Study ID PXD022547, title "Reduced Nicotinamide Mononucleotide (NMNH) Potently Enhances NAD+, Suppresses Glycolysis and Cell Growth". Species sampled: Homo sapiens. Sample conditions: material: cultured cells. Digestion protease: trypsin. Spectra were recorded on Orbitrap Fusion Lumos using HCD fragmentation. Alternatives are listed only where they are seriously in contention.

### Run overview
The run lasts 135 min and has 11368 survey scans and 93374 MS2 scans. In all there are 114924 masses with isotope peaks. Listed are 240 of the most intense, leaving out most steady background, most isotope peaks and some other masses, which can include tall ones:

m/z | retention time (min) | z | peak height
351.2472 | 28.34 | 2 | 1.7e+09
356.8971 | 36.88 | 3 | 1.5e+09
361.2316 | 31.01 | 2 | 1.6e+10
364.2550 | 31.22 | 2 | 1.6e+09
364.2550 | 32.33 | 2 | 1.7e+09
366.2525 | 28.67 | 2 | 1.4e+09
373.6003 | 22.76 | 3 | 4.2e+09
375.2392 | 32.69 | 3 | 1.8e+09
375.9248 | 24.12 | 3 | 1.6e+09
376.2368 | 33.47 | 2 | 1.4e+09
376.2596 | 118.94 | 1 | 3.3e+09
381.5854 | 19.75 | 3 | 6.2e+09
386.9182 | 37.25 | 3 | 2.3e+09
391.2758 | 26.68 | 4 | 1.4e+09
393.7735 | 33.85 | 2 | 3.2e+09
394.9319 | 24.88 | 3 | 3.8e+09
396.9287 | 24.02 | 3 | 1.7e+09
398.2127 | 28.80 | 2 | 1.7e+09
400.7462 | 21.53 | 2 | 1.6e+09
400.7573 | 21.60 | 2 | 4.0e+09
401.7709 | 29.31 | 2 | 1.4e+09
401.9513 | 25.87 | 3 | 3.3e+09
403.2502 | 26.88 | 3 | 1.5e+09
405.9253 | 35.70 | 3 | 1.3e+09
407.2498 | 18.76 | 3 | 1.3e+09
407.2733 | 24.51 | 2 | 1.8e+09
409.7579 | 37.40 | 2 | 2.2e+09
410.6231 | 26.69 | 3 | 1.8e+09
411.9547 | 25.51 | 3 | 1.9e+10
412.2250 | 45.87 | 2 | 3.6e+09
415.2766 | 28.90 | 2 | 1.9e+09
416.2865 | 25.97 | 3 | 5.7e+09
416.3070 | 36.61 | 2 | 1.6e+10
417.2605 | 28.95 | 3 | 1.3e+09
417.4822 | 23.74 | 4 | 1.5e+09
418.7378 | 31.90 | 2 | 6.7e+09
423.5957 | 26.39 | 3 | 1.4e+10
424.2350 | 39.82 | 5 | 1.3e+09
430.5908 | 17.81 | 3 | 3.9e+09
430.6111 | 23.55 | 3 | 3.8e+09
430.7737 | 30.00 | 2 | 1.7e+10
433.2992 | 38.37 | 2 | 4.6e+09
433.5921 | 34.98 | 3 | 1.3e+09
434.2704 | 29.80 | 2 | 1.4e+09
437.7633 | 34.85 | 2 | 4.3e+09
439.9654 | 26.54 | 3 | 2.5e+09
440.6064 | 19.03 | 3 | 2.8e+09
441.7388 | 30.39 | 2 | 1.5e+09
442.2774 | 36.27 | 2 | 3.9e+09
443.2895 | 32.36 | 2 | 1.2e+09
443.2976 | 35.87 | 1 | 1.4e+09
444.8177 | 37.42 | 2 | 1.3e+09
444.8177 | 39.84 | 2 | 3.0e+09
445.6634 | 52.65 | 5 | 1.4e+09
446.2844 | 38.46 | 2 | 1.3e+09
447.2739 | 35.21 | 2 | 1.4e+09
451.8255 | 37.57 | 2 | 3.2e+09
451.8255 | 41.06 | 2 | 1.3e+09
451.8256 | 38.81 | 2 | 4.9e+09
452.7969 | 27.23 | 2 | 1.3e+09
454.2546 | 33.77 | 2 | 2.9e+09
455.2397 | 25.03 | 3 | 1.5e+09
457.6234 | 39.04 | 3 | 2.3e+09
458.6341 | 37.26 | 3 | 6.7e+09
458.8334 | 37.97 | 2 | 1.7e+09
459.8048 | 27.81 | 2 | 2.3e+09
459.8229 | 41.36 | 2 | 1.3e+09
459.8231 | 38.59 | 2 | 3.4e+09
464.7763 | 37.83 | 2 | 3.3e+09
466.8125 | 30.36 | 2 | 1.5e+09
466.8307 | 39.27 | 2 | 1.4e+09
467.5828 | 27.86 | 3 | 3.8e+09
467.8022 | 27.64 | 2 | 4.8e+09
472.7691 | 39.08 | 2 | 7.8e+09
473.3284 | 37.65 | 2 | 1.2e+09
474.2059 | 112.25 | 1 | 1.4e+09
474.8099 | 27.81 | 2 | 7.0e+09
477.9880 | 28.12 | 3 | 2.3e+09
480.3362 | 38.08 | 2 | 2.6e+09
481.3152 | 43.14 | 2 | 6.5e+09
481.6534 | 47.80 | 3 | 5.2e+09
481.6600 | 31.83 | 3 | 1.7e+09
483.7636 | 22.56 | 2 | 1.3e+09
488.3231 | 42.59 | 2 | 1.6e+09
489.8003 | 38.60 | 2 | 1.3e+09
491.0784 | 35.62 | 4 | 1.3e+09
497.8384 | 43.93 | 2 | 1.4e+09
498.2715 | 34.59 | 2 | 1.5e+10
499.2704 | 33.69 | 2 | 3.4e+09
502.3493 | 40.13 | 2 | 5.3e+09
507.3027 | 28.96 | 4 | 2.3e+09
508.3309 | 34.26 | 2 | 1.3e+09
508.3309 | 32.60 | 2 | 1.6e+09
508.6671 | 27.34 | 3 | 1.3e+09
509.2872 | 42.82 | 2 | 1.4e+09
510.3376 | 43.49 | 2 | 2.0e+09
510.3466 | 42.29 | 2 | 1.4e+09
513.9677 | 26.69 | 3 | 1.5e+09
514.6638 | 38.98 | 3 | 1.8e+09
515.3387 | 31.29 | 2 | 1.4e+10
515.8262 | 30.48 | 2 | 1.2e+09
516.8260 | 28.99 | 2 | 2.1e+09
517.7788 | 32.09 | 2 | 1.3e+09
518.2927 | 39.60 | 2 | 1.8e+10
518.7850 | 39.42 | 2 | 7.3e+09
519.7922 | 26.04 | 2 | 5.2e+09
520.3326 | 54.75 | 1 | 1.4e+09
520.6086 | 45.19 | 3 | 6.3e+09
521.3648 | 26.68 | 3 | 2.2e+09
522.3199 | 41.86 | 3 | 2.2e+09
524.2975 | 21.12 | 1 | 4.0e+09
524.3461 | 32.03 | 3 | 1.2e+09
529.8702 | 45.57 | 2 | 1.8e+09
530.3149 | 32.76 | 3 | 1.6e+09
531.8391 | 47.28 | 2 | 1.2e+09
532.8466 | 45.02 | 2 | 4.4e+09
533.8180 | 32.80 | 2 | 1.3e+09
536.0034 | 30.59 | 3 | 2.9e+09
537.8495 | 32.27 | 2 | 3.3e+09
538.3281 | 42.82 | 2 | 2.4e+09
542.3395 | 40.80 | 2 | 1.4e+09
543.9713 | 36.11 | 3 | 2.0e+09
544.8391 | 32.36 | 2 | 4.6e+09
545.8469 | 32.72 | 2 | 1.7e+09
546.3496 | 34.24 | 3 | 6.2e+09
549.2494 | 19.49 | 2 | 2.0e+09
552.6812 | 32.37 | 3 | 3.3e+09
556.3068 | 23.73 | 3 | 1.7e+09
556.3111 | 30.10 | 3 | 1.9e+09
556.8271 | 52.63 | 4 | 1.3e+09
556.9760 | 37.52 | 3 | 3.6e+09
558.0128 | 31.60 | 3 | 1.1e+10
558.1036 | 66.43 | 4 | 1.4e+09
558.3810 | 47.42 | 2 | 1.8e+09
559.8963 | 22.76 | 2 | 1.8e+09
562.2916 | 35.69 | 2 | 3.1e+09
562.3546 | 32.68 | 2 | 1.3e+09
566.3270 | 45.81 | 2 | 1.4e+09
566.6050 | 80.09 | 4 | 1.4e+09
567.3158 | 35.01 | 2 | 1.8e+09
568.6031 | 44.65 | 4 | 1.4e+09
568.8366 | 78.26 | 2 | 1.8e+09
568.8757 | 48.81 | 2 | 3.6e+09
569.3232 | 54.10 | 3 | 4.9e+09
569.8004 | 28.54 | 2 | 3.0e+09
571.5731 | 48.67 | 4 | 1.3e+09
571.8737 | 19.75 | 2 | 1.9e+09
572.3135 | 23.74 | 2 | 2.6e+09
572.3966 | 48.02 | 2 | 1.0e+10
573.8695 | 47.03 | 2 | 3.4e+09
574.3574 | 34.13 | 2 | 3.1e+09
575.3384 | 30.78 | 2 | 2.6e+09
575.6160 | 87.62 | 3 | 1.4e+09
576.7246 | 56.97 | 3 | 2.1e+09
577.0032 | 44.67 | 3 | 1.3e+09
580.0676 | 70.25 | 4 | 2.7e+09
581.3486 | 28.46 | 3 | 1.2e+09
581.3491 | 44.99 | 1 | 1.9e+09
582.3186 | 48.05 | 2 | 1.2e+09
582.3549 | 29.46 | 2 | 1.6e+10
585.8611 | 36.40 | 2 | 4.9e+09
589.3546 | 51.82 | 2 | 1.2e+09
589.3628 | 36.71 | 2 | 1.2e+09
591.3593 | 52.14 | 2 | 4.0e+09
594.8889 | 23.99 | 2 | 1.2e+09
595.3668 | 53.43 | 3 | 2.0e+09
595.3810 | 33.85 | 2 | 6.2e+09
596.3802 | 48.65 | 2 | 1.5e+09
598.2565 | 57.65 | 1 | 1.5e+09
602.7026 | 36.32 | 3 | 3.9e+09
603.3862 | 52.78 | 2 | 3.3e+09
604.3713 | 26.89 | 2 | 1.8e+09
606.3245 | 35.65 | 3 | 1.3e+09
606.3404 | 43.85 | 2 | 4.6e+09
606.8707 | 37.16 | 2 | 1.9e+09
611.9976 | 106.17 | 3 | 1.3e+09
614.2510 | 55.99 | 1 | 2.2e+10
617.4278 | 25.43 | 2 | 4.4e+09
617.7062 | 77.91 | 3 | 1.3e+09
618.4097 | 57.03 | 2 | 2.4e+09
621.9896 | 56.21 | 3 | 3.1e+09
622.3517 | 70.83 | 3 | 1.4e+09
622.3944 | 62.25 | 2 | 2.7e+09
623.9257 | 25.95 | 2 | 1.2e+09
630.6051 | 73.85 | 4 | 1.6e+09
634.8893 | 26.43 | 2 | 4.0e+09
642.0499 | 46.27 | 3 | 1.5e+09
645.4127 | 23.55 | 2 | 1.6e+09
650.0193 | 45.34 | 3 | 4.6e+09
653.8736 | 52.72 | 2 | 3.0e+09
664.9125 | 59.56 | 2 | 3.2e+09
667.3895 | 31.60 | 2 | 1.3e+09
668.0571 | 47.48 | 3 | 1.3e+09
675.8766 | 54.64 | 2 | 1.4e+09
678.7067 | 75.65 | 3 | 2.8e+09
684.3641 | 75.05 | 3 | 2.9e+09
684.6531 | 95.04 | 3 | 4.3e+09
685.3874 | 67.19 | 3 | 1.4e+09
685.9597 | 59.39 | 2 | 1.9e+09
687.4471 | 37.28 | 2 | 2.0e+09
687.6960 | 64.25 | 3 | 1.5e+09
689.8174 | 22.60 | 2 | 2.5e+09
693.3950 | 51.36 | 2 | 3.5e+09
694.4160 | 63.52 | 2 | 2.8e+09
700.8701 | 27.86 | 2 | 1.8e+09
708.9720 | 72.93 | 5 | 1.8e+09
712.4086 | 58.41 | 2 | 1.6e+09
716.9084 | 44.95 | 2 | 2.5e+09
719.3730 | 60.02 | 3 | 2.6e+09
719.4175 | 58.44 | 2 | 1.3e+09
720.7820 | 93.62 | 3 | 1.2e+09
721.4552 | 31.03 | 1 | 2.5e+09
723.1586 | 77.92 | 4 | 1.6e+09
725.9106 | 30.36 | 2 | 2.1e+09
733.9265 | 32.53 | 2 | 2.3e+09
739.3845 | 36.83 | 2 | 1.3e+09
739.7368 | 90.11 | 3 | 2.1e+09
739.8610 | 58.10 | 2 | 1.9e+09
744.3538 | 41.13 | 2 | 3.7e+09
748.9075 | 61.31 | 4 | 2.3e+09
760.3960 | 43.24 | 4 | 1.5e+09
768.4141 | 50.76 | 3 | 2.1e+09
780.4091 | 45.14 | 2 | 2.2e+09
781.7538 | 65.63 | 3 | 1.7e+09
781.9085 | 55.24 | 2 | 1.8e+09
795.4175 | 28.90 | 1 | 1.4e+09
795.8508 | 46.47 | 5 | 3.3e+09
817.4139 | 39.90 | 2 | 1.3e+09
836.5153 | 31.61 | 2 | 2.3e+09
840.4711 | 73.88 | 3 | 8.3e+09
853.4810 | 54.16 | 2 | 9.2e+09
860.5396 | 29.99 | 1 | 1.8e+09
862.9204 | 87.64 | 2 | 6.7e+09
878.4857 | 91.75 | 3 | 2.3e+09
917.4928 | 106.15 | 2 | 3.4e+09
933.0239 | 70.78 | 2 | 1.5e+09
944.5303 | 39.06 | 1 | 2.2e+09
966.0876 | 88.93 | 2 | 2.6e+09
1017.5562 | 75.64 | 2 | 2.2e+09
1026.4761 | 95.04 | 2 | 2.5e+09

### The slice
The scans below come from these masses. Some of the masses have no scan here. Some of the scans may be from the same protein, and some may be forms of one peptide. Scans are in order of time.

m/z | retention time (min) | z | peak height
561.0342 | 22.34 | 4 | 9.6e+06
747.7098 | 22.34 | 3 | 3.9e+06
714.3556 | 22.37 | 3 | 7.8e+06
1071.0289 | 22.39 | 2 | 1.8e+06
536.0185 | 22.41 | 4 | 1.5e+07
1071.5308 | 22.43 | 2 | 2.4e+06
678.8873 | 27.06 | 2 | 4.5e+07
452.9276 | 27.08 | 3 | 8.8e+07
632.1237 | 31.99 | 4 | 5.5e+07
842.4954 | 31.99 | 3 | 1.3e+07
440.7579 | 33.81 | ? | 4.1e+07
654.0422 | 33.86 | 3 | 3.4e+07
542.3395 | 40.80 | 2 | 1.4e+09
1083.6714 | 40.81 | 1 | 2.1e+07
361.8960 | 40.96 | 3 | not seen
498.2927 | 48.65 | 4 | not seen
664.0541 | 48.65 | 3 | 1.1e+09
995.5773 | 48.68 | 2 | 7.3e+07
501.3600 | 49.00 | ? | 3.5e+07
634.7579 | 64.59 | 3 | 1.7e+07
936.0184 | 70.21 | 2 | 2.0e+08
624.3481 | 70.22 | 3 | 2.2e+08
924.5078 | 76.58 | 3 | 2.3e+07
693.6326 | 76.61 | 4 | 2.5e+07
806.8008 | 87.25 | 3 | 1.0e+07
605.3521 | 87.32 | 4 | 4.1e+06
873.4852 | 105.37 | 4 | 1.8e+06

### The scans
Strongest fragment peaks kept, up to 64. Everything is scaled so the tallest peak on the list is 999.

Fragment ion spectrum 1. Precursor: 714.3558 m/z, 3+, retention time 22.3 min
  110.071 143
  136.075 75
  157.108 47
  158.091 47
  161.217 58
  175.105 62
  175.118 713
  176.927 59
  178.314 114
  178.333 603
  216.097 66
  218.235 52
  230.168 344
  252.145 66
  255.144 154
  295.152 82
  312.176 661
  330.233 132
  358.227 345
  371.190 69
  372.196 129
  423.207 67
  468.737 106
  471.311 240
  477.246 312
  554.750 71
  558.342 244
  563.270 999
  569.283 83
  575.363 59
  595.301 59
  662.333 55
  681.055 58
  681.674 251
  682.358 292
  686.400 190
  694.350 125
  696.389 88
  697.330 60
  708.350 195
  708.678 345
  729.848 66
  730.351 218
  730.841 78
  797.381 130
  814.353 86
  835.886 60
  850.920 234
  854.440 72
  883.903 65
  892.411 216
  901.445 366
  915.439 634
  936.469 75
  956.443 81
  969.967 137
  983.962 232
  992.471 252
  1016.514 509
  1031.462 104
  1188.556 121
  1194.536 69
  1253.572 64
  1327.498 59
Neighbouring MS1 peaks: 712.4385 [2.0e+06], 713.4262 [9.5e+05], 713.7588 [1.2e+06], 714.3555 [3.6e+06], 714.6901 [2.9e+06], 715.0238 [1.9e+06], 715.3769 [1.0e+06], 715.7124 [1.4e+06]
Proposed peptides:
- [+229.1629]-QLSQQSDGDRDLQEHR, 0.99
Explained peaks:
mz,ion
175.118,y1
312.176,y2
682.358,y5
797.381,y6
477.246,y7 2+
563.270,y9 2+
892.411,y15 2+
358.227,b1
471.311,b2
558.342,b3
686.400,b4
1016.514,b7
1188.556,b9
730.351,b11 2+
850.920,b13 2+
915.439,b14 2+
983.962,b15 2+
157.108,y1-H2O
158.091,y1-NH3
295.152,y2-NH3
423.207,y3-H2O
468.737,y7-NH3 2+
883.903,y15-NH3 2+
330.233,a1
708.350,precursor-H2O 3+
708.678,precursor-NH3 3+
216.097,internal SQ
371.190,internal LQE
110.071,imm H
230.168,cleaved tag

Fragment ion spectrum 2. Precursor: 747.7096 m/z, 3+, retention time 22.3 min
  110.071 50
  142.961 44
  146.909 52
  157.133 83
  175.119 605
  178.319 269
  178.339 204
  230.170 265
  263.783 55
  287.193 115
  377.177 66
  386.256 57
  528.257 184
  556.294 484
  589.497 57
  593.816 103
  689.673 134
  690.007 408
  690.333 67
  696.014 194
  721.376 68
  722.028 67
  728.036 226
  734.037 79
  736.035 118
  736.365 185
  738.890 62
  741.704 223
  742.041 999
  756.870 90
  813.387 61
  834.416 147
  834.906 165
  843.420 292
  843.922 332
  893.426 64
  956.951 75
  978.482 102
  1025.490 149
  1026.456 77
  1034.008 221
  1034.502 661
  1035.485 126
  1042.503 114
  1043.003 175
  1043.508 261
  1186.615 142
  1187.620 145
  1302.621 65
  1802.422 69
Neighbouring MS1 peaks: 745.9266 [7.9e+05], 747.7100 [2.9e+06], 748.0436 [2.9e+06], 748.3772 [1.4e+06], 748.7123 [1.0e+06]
Proposed peptides:
- [+229.1629]-GPGDGGNRDHWK[+229.1629]ESDR, 0.90
Explained peaks:
mz,ion
175.119,y1
377.177,y3
1186.615,y7
593.816,y7 2+
843.420,y12 2+
287.193,b1
556.294,b4
528.257,b9 2+
1034.008,b15 2+
834.416,y12-H2O 2+
834.906,y12-NH3 2+
1025.490,b15-NH3 2+
741.704,precursor-H2O 3+
742.041,precursor-NH3 3+
110.071,imm H
230.170,cleaved tag
843.922,y12 2+ isotope
1187.620,y7 isotope

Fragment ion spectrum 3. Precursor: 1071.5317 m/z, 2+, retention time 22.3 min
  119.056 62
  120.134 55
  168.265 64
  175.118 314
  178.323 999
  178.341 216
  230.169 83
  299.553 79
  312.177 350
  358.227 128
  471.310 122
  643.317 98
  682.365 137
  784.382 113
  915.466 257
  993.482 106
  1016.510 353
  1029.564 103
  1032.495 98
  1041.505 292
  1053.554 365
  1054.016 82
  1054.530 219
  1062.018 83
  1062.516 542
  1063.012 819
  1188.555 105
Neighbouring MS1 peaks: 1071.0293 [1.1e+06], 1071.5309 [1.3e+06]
Proposed peptides:
- [+229.1629]-QLSQQSDGDRDLQEHR as its M+1 isotope, 0.90
Explained peaks:
mz,ion
175.118,y1
312.177,y2
682.365,y5
358.227,b1
471.310,b2
1016.510,b7
1188.555,b9
1062.018,precursor-H2O 2+
1062.516,precursor-NH3 2+
230.169,cleaved tag
1063.012,precursor-NH3 2+ isotope

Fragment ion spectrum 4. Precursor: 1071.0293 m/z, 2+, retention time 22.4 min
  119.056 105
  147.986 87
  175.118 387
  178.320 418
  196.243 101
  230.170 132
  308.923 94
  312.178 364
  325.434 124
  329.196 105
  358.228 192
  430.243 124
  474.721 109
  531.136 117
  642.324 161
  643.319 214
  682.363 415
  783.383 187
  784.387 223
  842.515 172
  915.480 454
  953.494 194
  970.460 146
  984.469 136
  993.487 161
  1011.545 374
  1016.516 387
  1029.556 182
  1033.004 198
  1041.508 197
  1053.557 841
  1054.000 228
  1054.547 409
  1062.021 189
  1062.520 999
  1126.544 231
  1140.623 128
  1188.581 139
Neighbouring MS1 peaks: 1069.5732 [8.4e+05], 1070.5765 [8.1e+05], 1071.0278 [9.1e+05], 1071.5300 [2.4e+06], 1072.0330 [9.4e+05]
Same neutral mass as scan 1, in a different charge state and at about the same time. Recurring here: that scan's b1, b7, b9, y1, y2 and y5.
Proposed peptides:
- [+229.1629]-QLSQQSDGDRDLQEHR, 0.90
Explained peaks:
mz,ion
175.118,y1
312.178,y2
682.363,y5
953.494,y7
358.228,b1
1016.516,b7
1188.581,b9
1062.021,precursor-H2O 2+
1062.520,precursor-NH3 2+
230.170,cleaved tag

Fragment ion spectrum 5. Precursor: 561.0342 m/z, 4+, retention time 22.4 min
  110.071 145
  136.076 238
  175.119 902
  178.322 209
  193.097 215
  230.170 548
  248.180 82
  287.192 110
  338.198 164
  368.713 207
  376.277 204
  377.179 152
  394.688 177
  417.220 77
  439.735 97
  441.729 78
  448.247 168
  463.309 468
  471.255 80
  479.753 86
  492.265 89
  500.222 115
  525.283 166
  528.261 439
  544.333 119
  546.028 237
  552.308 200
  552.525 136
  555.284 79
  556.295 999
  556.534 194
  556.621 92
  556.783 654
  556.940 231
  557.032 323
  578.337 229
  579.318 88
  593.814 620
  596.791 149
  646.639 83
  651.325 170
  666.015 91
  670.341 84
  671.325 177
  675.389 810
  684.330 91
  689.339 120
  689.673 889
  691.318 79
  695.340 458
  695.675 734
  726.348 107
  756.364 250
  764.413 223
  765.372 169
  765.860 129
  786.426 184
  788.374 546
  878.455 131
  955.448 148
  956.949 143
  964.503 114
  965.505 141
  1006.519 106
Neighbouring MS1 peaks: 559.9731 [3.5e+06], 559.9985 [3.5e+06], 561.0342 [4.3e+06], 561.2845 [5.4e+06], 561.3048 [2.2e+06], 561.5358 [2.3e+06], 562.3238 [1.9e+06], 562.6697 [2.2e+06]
The same neutral mass as scan 2, at another charge and at about the same time. Shared peaks include scan 2's b1, b4, b9 2+, y1, y3 and y7 2+.
Proposed peptides:
- [+229.1629]-GPGDGGNRDHWK[+229.1629]ESDR, 0.99
Explained peaks:
mz,ion
175.119,y1
377.179,y3
525.283,y6 2+
593.814,y7 2+
651.325,y8 2+
287.192,b1
556.295,b4
670.341,b6
528.261,b9 2+
596.791,b10 2+
689.673,b15 3+
556.534,precursor-H2O 4+
556.783,precursor-NH3 4+
110.071,imm H
230.170,cleaved tag
557.032,precursor-NH3 4+ isotope

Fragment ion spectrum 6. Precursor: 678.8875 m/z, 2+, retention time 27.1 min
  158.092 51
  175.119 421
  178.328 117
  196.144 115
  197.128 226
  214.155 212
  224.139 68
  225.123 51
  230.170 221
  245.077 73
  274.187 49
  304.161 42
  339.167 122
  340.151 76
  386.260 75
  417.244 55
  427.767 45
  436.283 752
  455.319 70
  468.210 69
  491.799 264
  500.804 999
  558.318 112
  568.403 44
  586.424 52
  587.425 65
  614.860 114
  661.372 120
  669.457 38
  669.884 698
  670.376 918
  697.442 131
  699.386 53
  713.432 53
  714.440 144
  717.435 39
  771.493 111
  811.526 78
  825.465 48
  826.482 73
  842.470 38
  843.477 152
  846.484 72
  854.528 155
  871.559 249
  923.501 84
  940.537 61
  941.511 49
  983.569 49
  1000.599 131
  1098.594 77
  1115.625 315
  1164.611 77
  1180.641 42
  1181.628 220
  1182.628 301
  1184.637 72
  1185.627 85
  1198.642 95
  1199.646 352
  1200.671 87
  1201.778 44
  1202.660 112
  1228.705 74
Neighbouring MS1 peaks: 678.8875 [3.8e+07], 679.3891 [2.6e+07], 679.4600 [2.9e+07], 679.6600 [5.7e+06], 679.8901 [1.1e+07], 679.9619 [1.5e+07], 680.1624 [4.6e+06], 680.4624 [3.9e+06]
Proposed peptides:
- QLDEPK[+229.1629]LER, 0.99
Explained peaks:
mz,ion
175.119,y1
304.161,y2
417.244,y3
871.559,y5
436.283,y5 2+
1000.599,y6
500.804,y6 2+
1115.625,y7
558.318,y7 2+
1228.705,y8
614.860,y8 2+
940.537,b6
158.092,y1-NH3
854.528,y5-NH3
427.767,y5-NH3 2+
983.569,y6-NH3
491.799,y6-H2O 2+
1098.594,y7-NH3
224.139,b2-H2O
225.123,b2-NH3
339.167,b3-H2O
340.151,b3-NH3
468.210,b4-H2O
923.501,b6-NH3
214.155,a2
669.884,precursor-H2O 2+
670.376,precursor-NH3 2+
245.077,internal DE
455.319,internal PK[+229.1629]
568.403,internal PK[+229.1629]L
697.442,internal EPK[+229.1629]L
699.386,internal DEPK[+229.1629]
230.170,cleaved tag

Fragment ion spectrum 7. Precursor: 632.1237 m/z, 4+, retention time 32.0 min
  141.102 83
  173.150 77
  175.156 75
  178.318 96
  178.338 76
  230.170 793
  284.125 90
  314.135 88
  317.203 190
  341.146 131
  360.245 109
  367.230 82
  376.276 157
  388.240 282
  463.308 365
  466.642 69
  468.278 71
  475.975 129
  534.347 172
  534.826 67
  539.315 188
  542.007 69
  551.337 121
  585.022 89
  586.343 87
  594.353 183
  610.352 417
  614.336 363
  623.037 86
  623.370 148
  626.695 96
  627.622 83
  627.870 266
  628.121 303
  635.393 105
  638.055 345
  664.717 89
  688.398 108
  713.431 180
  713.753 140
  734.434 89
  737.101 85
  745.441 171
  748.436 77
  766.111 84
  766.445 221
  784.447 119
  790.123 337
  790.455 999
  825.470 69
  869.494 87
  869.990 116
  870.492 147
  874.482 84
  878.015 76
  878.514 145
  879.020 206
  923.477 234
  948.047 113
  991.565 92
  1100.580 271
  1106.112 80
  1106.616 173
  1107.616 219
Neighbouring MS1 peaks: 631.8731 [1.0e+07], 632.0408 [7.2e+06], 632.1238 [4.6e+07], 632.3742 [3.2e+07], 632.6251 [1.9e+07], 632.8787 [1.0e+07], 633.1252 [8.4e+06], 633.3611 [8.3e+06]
Proposed peptides:
- [+229.1629]-SAPEPK[+229.1629]K[+229.1629]PEENPASK[+229.1629], 0.99
Explained peaks:
mz,ion
376.276,y1
463.308,y2
534.347,y3
745.441,y5
874.482,y6
1100.580,y8
638.055,y11 3+
737.101,y14 3+
317.203,b1
388.240,b2
614.336,b4
534.826,b6 2+
475.975,b7 3+
551.337,b9 3+
594.353,b10 3+
948.047,b11 2+
664.717,b12 3+
688.398,b13 3+
360.245,a2
586.343,a4
627.622,precursor-H2O 4+
627.870,precursor-NH3 4+
341.146,internal ENP
230.170,cleaved tag
628.121,precursor-NH3 4+ isotope

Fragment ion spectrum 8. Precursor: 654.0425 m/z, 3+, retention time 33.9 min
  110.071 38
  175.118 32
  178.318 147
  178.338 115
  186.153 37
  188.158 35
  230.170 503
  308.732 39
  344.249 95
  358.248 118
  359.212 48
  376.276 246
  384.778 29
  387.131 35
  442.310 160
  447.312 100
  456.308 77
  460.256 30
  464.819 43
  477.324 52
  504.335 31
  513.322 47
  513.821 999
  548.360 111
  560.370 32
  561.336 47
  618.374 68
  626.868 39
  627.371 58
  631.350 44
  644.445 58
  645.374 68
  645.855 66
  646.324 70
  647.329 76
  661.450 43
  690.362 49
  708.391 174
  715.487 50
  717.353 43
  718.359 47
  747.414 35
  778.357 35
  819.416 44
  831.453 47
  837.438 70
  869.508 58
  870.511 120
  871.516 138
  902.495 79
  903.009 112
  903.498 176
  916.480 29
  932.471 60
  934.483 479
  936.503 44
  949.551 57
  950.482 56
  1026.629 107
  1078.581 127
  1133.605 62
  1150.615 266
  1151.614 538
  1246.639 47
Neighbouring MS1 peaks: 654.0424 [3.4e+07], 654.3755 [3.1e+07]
Proposed peptides:
- [+229.1629]-GK[+229.1629]APVDPEC[+57.0215]TAK[+229.1629], 0.99
Explained peaks:
mz,ion
376.276,y1
447.312,y2
548.360,y3
708.391,y4
837.438,y5
934.483,y6
644.445,b2
715.487,b3
358.248,b3 2+
456.308,b5 2+
1026.629,b6
513.821,b6 2+
626.868,b8 2+
819.416,y5-H2O
916.480,y6-H2O
387.131,internal PEC[+57.0215]
230.170,cleaved tag
627.371,b8 2+ isotope

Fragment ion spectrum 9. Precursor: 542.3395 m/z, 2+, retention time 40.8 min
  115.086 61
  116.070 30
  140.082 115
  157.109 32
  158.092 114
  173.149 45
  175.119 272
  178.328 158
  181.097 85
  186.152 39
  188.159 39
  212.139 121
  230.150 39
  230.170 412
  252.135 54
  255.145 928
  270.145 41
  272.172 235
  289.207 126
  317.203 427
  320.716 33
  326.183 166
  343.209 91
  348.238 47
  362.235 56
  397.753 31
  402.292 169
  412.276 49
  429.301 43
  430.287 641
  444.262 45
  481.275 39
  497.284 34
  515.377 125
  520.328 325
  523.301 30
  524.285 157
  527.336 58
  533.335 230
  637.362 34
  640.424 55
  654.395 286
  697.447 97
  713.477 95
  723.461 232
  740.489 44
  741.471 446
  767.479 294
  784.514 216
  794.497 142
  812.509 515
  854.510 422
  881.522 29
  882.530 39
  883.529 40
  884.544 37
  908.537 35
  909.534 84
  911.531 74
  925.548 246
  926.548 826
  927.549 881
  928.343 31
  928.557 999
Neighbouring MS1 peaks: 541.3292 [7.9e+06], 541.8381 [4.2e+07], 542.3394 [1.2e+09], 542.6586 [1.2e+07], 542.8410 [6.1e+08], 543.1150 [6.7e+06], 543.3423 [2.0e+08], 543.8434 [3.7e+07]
Proposed peptides:
- [+229.1629]-SILPTAPR, 0.99
Explained peaks:
mz,ion
175.119,y1
272.172,y2
343.209,y3
444.262,y4
654.395,y6
767.479,y7
317.203,b1
430.287,b2
640.424,b4
741.471,b5
812.509,b6
157.109,y1-H2O
158.092,y1-NH3
255.145,y2-NH3
326.183,y3-NH3
523.301,y5-H2O
524.285,y5-NH3
637.362,y6-NH3
412.276,b2-H2O
723.461,b5-H2O
794.497,b6-H2O
289.207,a1
402.292,a2
515.377,a3
713.477,a5
784.514,a6
533.335,precursor-H2O 2+
252.135,internal PTA-H2O
270.145,internal PTA
230.170,cleaved tag

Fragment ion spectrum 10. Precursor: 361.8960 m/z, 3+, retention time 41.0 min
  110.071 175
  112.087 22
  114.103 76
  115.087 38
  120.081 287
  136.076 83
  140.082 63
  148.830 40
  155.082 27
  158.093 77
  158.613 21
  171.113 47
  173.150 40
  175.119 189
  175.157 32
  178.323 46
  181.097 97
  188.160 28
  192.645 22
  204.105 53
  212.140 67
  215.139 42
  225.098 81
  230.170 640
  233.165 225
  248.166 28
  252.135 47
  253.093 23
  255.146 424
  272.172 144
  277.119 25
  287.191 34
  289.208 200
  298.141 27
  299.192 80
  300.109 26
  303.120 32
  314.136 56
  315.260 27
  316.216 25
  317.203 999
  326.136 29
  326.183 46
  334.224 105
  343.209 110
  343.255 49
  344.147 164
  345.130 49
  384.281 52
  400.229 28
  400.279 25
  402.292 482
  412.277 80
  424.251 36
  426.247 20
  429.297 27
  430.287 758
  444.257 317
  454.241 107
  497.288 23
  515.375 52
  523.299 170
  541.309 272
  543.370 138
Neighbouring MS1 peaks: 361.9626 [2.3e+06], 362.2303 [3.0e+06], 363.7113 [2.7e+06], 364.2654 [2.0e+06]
Same neutral mass as scan 9, at another charge and at about the same time. Shared peaks include scan 9's b1, b2, y1, y2, y3 and y4.
Proposed peptides:
- [+229.1629]-SILPTAPR, 0.99
Explained peaks:
mz,ion
175.119,y1
272.172,y2
343.209,y3
444.257,y4
541.309,y5
317.203,b1
430.287,b2
543.370,b3
158.093,y1-NH3
255.146,y2-NH3
326.183,y3-NH3
426.247,y4-H2O
523.299,y5-H2O
412.277,b2-H2O
289.208,a1
402.292,a2
515.375,a3
112.087,imm R-NH3
230.170,cleaved tag

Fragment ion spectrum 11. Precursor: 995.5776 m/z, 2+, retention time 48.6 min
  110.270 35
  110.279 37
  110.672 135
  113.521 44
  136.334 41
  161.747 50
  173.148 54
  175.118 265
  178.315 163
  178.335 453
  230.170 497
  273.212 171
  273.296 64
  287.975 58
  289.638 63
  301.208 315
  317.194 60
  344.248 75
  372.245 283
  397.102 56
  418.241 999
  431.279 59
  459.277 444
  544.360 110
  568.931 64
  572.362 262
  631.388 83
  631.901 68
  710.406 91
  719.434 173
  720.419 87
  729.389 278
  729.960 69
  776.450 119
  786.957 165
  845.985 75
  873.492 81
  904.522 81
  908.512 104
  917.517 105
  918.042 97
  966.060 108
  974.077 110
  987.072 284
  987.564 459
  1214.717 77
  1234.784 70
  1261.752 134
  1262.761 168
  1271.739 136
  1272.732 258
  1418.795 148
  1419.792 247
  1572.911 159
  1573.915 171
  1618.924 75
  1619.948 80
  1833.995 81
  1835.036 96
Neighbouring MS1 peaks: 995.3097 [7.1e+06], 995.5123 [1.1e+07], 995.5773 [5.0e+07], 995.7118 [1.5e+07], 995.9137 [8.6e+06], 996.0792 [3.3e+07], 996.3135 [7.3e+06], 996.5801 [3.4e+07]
Proposed peptides:
- [+229.1629]-AASIFGGAK[+229.1629]PVDTAAR, 0.99
Explained peaks:
mz,ion
175.118,y1
317.194,y3
418.241,y4
729.389,y7
1214.717,y10
1271.739,y11
1418.795,y12
1618.924,y14
301.208,b1
372.245,b2
459.277,b3
572.362,b4
719.434,b5
776.450,b6
904.522,b8
1261.752,b9
631.388,b9 2+
1572.911,b12
786.957,b12 2+
908.512,b15 2+
273.212,a1
344.248,a2
431.279,a3
987.072,precursor-NH3 2+
230.170,cleaved tag
1262.761,b9 isotope
1419.792,y12 isotope
1573.915,b12 isotope

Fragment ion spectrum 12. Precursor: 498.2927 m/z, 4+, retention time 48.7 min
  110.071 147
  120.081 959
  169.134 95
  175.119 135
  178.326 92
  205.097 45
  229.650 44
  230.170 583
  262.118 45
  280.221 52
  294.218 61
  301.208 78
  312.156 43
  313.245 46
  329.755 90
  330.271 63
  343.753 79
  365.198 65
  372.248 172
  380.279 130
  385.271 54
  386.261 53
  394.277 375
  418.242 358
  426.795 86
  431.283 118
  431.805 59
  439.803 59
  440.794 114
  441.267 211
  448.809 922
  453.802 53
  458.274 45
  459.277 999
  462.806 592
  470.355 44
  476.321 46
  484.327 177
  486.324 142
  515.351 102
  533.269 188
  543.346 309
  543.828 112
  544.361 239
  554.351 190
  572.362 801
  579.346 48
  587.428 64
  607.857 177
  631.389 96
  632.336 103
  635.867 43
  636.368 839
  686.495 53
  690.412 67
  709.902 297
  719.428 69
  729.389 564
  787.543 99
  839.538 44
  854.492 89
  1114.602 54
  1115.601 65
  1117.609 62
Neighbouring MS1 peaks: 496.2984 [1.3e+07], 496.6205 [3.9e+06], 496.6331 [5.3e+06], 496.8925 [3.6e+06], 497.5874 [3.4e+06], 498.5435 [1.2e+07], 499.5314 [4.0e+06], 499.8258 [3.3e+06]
The same neutral mass as scan 11, at another charge and at about the same time. The peaks in common include that scan's b2, b3, b4, b5, b9 2+, y1, y4 and y7.
Proposed peptides:
- [+229.1629]-AASIFGGAK[+229.1629]PVDTAAR, 0.99
Explained peaks:
mz,ion
175.119,y1
418.242,y4
533.269,y5
632.336,y6
729.389,y7
365.198,y7 2+
543.828,y8 2+
579.346,y9 2+
607.857,y10 2+
636.368,y11 2+
709.902,y12 2+
301.208,b1
372.248,b2
459.277,b3
572.362,b4
719.428,b5
631.389,b9 2+
441.267,b3-H2O
554.351,b4-H2O
431.283,a3
205.097,internal FG
262.118,internal FGG
312.156,internal PVD
486.324,internal GAK[+229.1629]
543.346,internal GGAK[+229.1629]
120.081,imm F
230.170,cleaved tag

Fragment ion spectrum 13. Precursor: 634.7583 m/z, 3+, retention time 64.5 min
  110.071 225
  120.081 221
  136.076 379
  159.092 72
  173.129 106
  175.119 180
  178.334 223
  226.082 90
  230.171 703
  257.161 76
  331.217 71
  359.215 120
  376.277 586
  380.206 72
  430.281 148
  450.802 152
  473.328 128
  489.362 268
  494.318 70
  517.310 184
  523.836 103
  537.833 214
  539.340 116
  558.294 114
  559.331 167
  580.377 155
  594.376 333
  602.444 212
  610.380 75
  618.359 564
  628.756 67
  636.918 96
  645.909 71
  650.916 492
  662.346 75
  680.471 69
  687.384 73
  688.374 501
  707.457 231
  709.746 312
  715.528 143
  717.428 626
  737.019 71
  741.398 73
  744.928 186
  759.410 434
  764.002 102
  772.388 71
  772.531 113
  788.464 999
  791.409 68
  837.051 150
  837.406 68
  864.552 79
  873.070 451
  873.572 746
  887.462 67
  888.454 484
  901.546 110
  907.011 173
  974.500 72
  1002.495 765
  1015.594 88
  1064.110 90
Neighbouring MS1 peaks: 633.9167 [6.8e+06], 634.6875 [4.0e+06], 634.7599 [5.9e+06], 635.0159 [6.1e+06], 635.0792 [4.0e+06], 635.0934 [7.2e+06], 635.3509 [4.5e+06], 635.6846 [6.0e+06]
Proposed peptides:
- [+229.1629]-EAIK[+229.1629]SSLIILK[+229.1629], 0.99
Explained peaks:
mz,ion
376.277,y1
489.362,y2
602.444,y3
715.528,y4
680.471,y8 2+
737.019,y9 2+
772.531,y10 2+
359.215,b1
450.802,b4 2+
494.318,b5 2+
537.833,b6 2+
594.376,b7 2+
650.916,b8 2+
707.457,b9 2+
764.002,b10 2+
331.217,a1
628.756,precursor-H2O 3+
230.171,cleaved tag
Apparently also in the isolation window: [+229.1629]-TVEEAENIAVTSGVVR [z=3] - y1 175.119, y4 430.281, y5 517.310, b3 559.331, y6 618.359, b4 688.374, y7 717.428, b5 759.410, y8 788.464, b6 888.454, y9 901.546, b7 1002.495, y10 1015.594

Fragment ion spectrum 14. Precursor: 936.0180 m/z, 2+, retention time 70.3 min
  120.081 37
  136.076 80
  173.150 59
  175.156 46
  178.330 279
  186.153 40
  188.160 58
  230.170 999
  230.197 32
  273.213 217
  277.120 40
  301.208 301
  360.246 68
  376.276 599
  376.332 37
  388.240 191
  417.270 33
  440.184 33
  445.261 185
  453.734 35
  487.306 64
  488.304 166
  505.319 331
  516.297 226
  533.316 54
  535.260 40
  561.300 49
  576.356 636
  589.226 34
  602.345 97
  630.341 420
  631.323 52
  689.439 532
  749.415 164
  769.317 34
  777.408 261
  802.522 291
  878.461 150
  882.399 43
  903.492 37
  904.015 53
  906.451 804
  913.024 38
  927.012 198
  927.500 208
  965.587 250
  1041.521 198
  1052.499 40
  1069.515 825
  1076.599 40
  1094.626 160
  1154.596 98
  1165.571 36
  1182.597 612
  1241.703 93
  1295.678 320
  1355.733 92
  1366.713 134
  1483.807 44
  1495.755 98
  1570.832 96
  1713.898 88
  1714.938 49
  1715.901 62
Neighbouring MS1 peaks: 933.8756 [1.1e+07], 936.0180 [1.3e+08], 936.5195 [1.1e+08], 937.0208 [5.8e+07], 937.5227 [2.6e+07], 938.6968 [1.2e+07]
Proposed peptides:
- [+229.1629]-ASGANFEYIIAEK[+229.1629], 0.99
Explained peaks:
mz,ion
376.276,y1
505.319,y2
576.356,y3
689.439,y4
802.522,y5
965.587,y6
1094.626,y7
1241.703,y8
1355.733,y9
1483.807,y11
1570.832,y12
301.208,b1
388.240,b2
445.261,b3
516.297,b4
630.341,b5
777.408,b6
906.451,b7
1069.515,b8
1182.597,b9
1295.678,b10
1366.713,b11
1495.755,b12
487.306,y2-H2O
1165.571,b9-NH3
273.213,a1
360.246,a2
417.270,a3
488.304,a4
602.345,a5
749.415,a6
878.461,a7
1041.521,a8
1154.596,a9
927.012,precursor-H2O 2+
927.500,precursor-NH3 2+
277.120,internal FE
440.184,internal FEY
120.081,imm F
136.076,imm Y
230.170,cleaved tag

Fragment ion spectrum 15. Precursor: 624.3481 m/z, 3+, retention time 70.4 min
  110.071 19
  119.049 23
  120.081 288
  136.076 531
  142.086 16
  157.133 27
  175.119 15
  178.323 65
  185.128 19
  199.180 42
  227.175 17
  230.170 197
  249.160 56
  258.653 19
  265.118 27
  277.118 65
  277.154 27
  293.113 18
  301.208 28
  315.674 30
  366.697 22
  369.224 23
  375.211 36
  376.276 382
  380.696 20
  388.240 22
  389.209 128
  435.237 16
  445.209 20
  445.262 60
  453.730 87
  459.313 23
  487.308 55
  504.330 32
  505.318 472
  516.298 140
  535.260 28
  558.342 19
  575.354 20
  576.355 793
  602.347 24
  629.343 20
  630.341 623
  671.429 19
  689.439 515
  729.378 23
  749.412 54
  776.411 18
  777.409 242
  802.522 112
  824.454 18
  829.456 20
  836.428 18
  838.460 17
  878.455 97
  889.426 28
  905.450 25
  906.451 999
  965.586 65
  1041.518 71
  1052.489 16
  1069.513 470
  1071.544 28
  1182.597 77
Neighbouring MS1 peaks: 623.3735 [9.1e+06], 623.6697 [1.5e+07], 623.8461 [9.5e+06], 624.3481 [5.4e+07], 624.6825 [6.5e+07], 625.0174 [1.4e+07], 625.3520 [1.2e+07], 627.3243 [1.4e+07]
The same neutral mass as scan 14, in a different charge state and at about the same time. The peaks in common include that scan's b8, b9, y1, y2, y3, y4, y5 and y6.
Proposed peptides:
- [+229.1629]-ASGANFEYIIAEK[+229.1629], 0.99
Explained peaks:
mz,ion
376.276,y1
505.318,y2
576.355,y3
689.439,y4
802.522,y5
965.586,y6
301.208,b1
388.240,b2
445.262,b3
516.298,b4
630.341,b5
777.409,b6
906.451,b7
1069.513,b8
1182.597,b9
487.308,y2-H2O
558.342,y3-H2O
671.429,y4-H2O
889.426,b7-NH3
1052.489,b8-NH3
602.347,a5
749.412,a6
878.455,a7
1041.518,a8
157.133,internal IA-CO
185.128,internal IA
199.180,internal II-CO
227.175,internal II
249.160,internal YI-CO
265.118,internal EY-CO
277.118,internal FE
277.154,internal YI
293.113,internal EY
120.081,imm F
136.076,imm Y
230.170,cleaved tag

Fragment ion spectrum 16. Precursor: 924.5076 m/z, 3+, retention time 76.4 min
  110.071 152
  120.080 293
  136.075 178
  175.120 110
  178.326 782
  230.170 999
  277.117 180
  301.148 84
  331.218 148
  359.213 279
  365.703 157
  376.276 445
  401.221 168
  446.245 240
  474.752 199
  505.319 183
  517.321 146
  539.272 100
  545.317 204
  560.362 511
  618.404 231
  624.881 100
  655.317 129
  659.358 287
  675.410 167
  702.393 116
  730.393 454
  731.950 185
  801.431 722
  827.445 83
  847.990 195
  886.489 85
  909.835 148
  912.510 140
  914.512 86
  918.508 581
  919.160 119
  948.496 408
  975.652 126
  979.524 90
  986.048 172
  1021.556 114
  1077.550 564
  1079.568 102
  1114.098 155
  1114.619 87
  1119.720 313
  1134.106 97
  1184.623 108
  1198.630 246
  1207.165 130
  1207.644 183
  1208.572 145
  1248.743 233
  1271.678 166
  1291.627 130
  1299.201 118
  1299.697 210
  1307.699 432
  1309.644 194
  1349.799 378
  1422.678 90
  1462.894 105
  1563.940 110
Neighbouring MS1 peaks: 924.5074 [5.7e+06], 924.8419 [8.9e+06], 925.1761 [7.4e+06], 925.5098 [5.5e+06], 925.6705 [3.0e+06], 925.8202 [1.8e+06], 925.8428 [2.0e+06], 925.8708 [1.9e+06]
Proposed peptides:
- [+229.1629]-ESVNAAFEMTLTEGSK[+229.1629]LEK[+229.1629], 0.99
Explained peaks:
mz,ion
376.276,y1
505.319,y2
618.404,y3
975.652,y4
1119.720,y6
560.362,y6 2+
1248.743,y7
624.881,y7 2+
1349.799,y8
675.410,y8 2+
1462.894,y9
731.950,y9 2+
1563.940,y10
847.990,y11 2+
912.510,y12 2+
986.048,y13 2+
1021.556,y14 2+
1114.098,y16 2+
1207.165,y18 2+
359.213,b1
446.245,b2
545.317,b3
659.358,b4
730.393,b5
801.431,b6
948.496,b7
1077.550,b8
1208.572,b9
1309.644,b10
1134.106,b17 2+
1198.630,b18 2+
1291.627,b10-H2O
331.218,a1
517.321,a3
918.508,precursor-H2O 3+
277.117,internal FE
301.148,internal SVN
120.080,imm F
230.170,cleaved tag

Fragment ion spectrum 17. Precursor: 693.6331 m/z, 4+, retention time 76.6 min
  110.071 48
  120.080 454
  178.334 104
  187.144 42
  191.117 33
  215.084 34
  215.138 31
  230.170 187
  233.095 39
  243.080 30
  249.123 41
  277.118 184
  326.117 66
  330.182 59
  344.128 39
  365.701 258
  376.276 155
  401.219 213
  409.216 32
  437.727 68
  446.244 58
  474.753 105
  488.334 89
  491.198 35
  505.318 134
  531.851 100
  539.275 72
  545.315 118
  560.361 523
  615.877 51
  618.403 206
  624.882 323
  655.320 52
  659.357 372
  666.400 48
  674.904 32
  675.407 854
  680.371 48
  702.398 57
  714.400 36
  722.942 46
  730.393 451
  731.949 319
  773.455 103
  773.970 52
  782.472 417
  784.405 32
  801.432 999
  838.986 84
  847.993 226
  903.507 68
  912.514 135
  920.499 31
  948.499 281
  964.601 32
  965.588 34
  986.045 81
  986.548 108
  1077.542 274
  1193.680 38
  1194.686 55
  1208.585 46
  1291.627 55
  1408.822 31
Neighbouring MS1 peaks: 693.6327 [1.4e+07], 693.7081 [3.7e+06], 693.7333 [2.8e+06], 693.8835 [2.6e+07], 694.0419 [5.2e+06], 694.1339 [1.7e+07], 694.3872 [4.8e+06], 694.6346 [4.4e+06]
The same neutral mass as scan 16, in a different charge state and at about the same time. Recurring here: that scan's y3, y6 2+, y7 2+, y8 2+, y9 2+, y11 2+, y12 2+ and y13 2+.
Proposed peptides:
- [+229.1629]-ESVNAAFEMTLTEGSK[+229.1629]LEK[+229.1629], 0.99
Explained peaks:
mz,ion
376.276,y1
505.318,y2
618.403,y3
488.334,y4 2+
531.851,y5 2+
560.361,y6 2+
624.882,y7 2+
675.407,y8 2+
731.949,y9 2+
782.472,y10 2+
847.993,y11 2+
912.514,y12 2+
986.045,y13 2+
446.244,b2
545.315,b3
659.357,b4
730.393,b5
801.432,b6
948.499,b7
1077.542,b8
1208.585,b9
615.877,y7-H2O 2+
666.400,y8-H2O 2+
722.942,y9-H2O 2+
838.986,y11-H2O 2+
903.507,y12-H2O 2+
784.405,b6-NH3
1291.627,b10-H2O
702.398,a5
920.499,a7
187.144,internal TL-CO
215.084,internal MT-H2O
215.138,internal TL
233.095,internal MT
249.123,internal FE-CO
277.118,internal FE
120.080,imm F
230.170,cleaved tag
986.548,y13 2+ isotope

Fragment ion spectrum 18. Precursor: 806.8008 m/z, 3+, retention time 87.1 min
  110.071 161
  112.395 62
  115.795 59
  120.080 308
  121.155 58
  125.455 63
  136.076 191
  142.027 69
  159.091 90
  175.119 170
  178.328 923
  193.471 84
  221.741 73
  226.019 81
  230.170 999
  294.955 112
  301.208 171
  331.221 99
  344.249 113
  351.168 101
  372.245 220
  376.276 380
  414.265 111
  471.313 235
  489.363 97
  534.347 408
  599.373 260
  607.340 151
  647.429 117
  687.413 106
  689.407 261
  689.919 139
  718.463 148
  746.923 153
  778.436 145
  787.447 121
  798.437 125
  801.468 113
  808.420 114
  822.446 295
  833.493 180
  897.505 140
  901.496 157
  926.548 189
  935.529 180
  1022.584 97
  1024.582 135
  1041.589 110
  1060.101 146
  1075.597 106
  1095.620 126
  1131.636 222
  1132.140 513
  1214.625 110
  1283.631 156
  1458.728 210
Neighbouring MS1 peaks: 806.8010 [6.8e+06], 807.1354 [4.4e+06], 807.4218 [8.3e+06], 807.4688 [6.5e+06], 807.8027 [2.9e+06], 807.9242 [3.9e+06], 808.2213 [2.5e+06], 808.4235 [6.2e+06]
Proposed peptides:
- [+229.1629]-AAVQVLDDIEK[+229.1629]C[+57.0215]LEK[+229.1629], 0.99
Explained peaks:
mz,ion
376.276,y1
778.436,y4
689.407,y7 2+
746.923,y8 2+
301.208,b1
372.245,b2
471.313,b3
599.373,b4
926.548,b7
1041.589,b8
901.496,y11-H2O 2+
344.249,a2
230.170,cleaved tag

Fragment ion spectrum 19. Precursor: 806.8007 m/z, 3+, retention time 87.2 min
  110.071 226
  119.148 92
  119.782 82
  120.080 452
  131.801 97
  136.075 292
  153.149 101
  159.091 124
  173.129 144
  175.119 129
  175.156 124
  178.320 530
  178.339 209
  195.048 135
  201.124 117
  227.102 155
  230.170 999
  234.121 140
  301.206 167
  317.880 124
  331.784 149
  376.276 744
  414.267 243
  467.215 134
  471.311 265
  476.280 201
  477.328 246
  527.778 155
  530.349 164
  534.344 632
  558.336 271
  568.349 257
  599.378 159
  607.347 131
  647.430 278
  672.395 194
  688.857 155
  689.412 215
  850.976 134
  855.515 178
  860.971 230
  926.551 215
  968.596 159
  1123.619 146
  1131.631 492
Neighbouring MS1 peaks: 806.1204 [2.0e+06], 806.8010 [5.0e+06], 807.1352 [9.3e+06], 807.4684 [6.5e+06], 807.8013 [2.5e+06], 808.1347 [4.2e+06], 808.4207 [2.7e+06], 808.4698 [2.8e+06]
The same precursor as scan 18 and at about the same time. Recurring here: scan 18's b1, b3, b4, b7, y1 and y7 2+.
Proposed peptides:
- [+229.1629]-AAVQVLDDIEK[+229.1629]C[+57.0215]LEK[+229.1629], 0.99
Explained peaks:
mz,ion
376.276,y1
568.349,y5 2+
689.412,y7 2+
860.971,y10 2+
301.206,b1
471.311,b3
599.378,b4
926.551,b7
230.170,cleaved tag

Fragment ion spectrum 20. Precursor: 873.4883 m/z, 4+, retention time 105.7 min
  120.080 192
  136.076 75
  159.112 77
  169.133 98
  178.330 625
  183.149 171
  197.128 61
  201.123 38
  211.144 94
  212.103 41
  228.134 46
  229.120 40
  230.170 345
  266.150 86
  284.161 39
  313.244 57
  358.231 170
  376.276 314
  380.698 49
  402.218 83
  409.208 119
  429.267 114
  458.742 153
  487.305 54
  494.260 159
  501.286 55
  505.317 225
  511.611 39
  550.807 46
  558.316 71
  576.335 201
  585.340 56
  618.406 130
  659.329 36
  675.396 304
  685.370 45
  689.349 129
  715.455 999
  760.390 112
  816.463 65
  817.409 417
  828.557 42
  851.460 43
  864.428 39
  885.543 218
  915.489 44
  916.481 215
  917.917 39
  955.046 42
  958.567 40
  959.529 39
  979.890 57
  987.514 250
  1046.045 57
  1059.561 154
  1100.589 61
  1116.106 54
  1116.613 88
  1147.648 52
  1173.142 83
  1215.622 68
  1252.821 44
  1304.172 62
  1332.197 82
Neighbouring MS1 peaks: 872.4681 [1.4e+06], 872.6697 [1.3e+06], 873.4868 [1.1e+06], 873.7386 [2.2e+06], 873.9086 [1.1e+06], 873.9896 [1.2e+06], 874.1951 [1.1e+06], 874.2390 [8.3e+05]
Proposed peptides:
- [+229.1629]-GDVGMAGVAIDTVEDTK[+229.1629]ILFDGIPLEK[+229.1629], 0.99
Explained peaks:
mz,ion
376.276,y1
505.317,y2
618.406,y3
715.455,y4
358.231,y4 2+
1147.648,y8
402.218,b2
501.286,b3
558.316,b4
689.349,b5
760.390,b6
817.409,b7
916.481,b8
987.514,b9
1100.589,b10
1215.622,b11
1059.561,b17 2+
1116.106,b18 2+
1332.197,b22 2+
487.305,y2-H2O
183.149,internal IP-CO
201.123,internal TV
211.144,internal IP
228.134,internal AGV
229.120,internal ID
120.080,imm F
230.170,cleaved tag
1116.613,b18 2+ isotope

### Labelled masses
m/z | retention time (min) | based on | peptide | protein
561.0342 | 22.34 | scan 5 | [+229.1629]-GPGDGGNRDHWK[+229.1629]ESDR | EIF4B
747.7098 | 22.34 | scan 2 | [+229.1629]-GPGDGGNRDHWK[+229.1629]ESDR | EIF4B
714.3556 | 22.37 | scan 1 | [+229.1629]-QLSQQSDGDRDLQEHR | EXOC8
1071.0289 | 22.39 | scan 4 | [+229.1629]-QLSQQSDGDRDLQEHR | EXOC8
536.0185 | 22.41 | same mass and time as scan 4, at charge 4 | [+229.1629]-QLSQQSDGDRDLQEHR | EXOC8
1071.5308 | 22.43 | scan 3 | [+229.1629]-QLSQQSDGDRDLQEHR as its M+1 isotope | EXOC8
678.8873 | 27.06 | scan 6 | QLDEPK[+229.1629]LER | EIF4B
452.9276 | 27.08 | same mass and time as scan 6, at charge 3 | QLDEPK[+229.1629]LER | EIF4B
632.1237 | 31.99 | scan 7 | [+229.1629]-SAPEPK[+229.1629]K[+229.1629]PEENPASK[+229.1629] | EIF4B
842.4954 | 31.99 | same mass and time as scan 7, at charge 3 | [+229.1629]-SAPEPK[+229.1629]K[+229.1629]PEENPASK[+229.1629] | EIF4B
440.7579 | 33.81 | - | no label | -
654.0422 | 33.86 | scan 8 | [+229.1629]-GK[+229.1629]APVDPEC[+57.0215]TAK[+229.1629] | PARP2
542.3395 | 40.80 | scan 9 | [+229.1629]-SILPTAPR | EIF4B
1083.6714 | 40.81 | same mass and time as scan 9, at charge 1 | [+229.1629]-SILPTAPR | EIF4B
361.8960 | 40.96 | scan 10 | [+229.1629]-SILPTAPR | EIF4B
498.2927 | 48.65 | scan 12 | [+229.1629]-AASIFGGAK[+229.1629]PVDTAAR | EIF4B
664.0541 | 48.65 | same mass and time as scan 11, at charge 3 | [+229.1629]-AASIFGGAK[+229.1629]PVDTAAR | EIF4B
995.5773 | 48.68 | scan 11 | [+229.1629]-AASIFGGAK[+229.1629]PVDTAAR | EIF4B
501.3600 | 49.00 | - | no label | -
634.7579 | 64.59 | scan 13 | [+229.1629]-EAIK[+229.1629]SSLIILK[+229.1629] | PSMA5
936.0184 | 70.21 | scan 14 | [+229.1629]-ASGANFEYIIAEK[+229.1629] | ECHS1
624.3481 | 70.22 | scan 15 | [+229.1629]-ASGANFEYIIAEK[+229.1629] | ECHS1
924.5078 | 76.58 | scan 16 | [+229.1629]-ESVNAAFEMTLTEGSK[+229.1629]LEK[+229.1629] | ECHS1
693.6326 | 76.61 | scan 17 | [+229.1629]-ESVNAAFEMTLTEGSK[+229.1629]LEK[+229.1629] | ECHS1
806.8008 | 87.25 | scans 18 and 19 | [+229.1629]-AAVQVLDDIEK[+229.1629]C[+57.0215]LEK[+229.1629] | MMUT
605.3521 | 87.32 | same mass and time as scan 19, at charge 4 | [+229.1629]-AAVQVLDDIEK[+229.1629]C[+57.0215]LEK[+229.1629] | MMUT
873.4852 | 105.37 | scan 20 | [+229.1629]-GDVGMAGVAIDTVEDTK[+229.1629]ILFDGIPLEK[+229.1629] | MMUT

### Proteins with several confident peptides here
- Scans 2, 5, 6, 7, 9, 10, 11 and 12: 5 peptides of Eukaryotic translation initiation factor 4B (EIF4B, P23588). These scans cover residues 71-78, 357-372, 390-398, 546-561 and 572-586 of its 611 residues.
- Scans 14, 15, 16 and 17: 2 peptides of Enoyl-CoA hydratase, mitochondrial (ECHS1, P30084). These scans cover residues 28-40 and 242-260 of its 290 residues.
- Scans 18, 19 and 20: 2 peptides of Methylmalonyl-CoA mutase, mitochondrial (MMUT, P22033). These scans cover residues 155-181 and 731-745 of its 750 residues.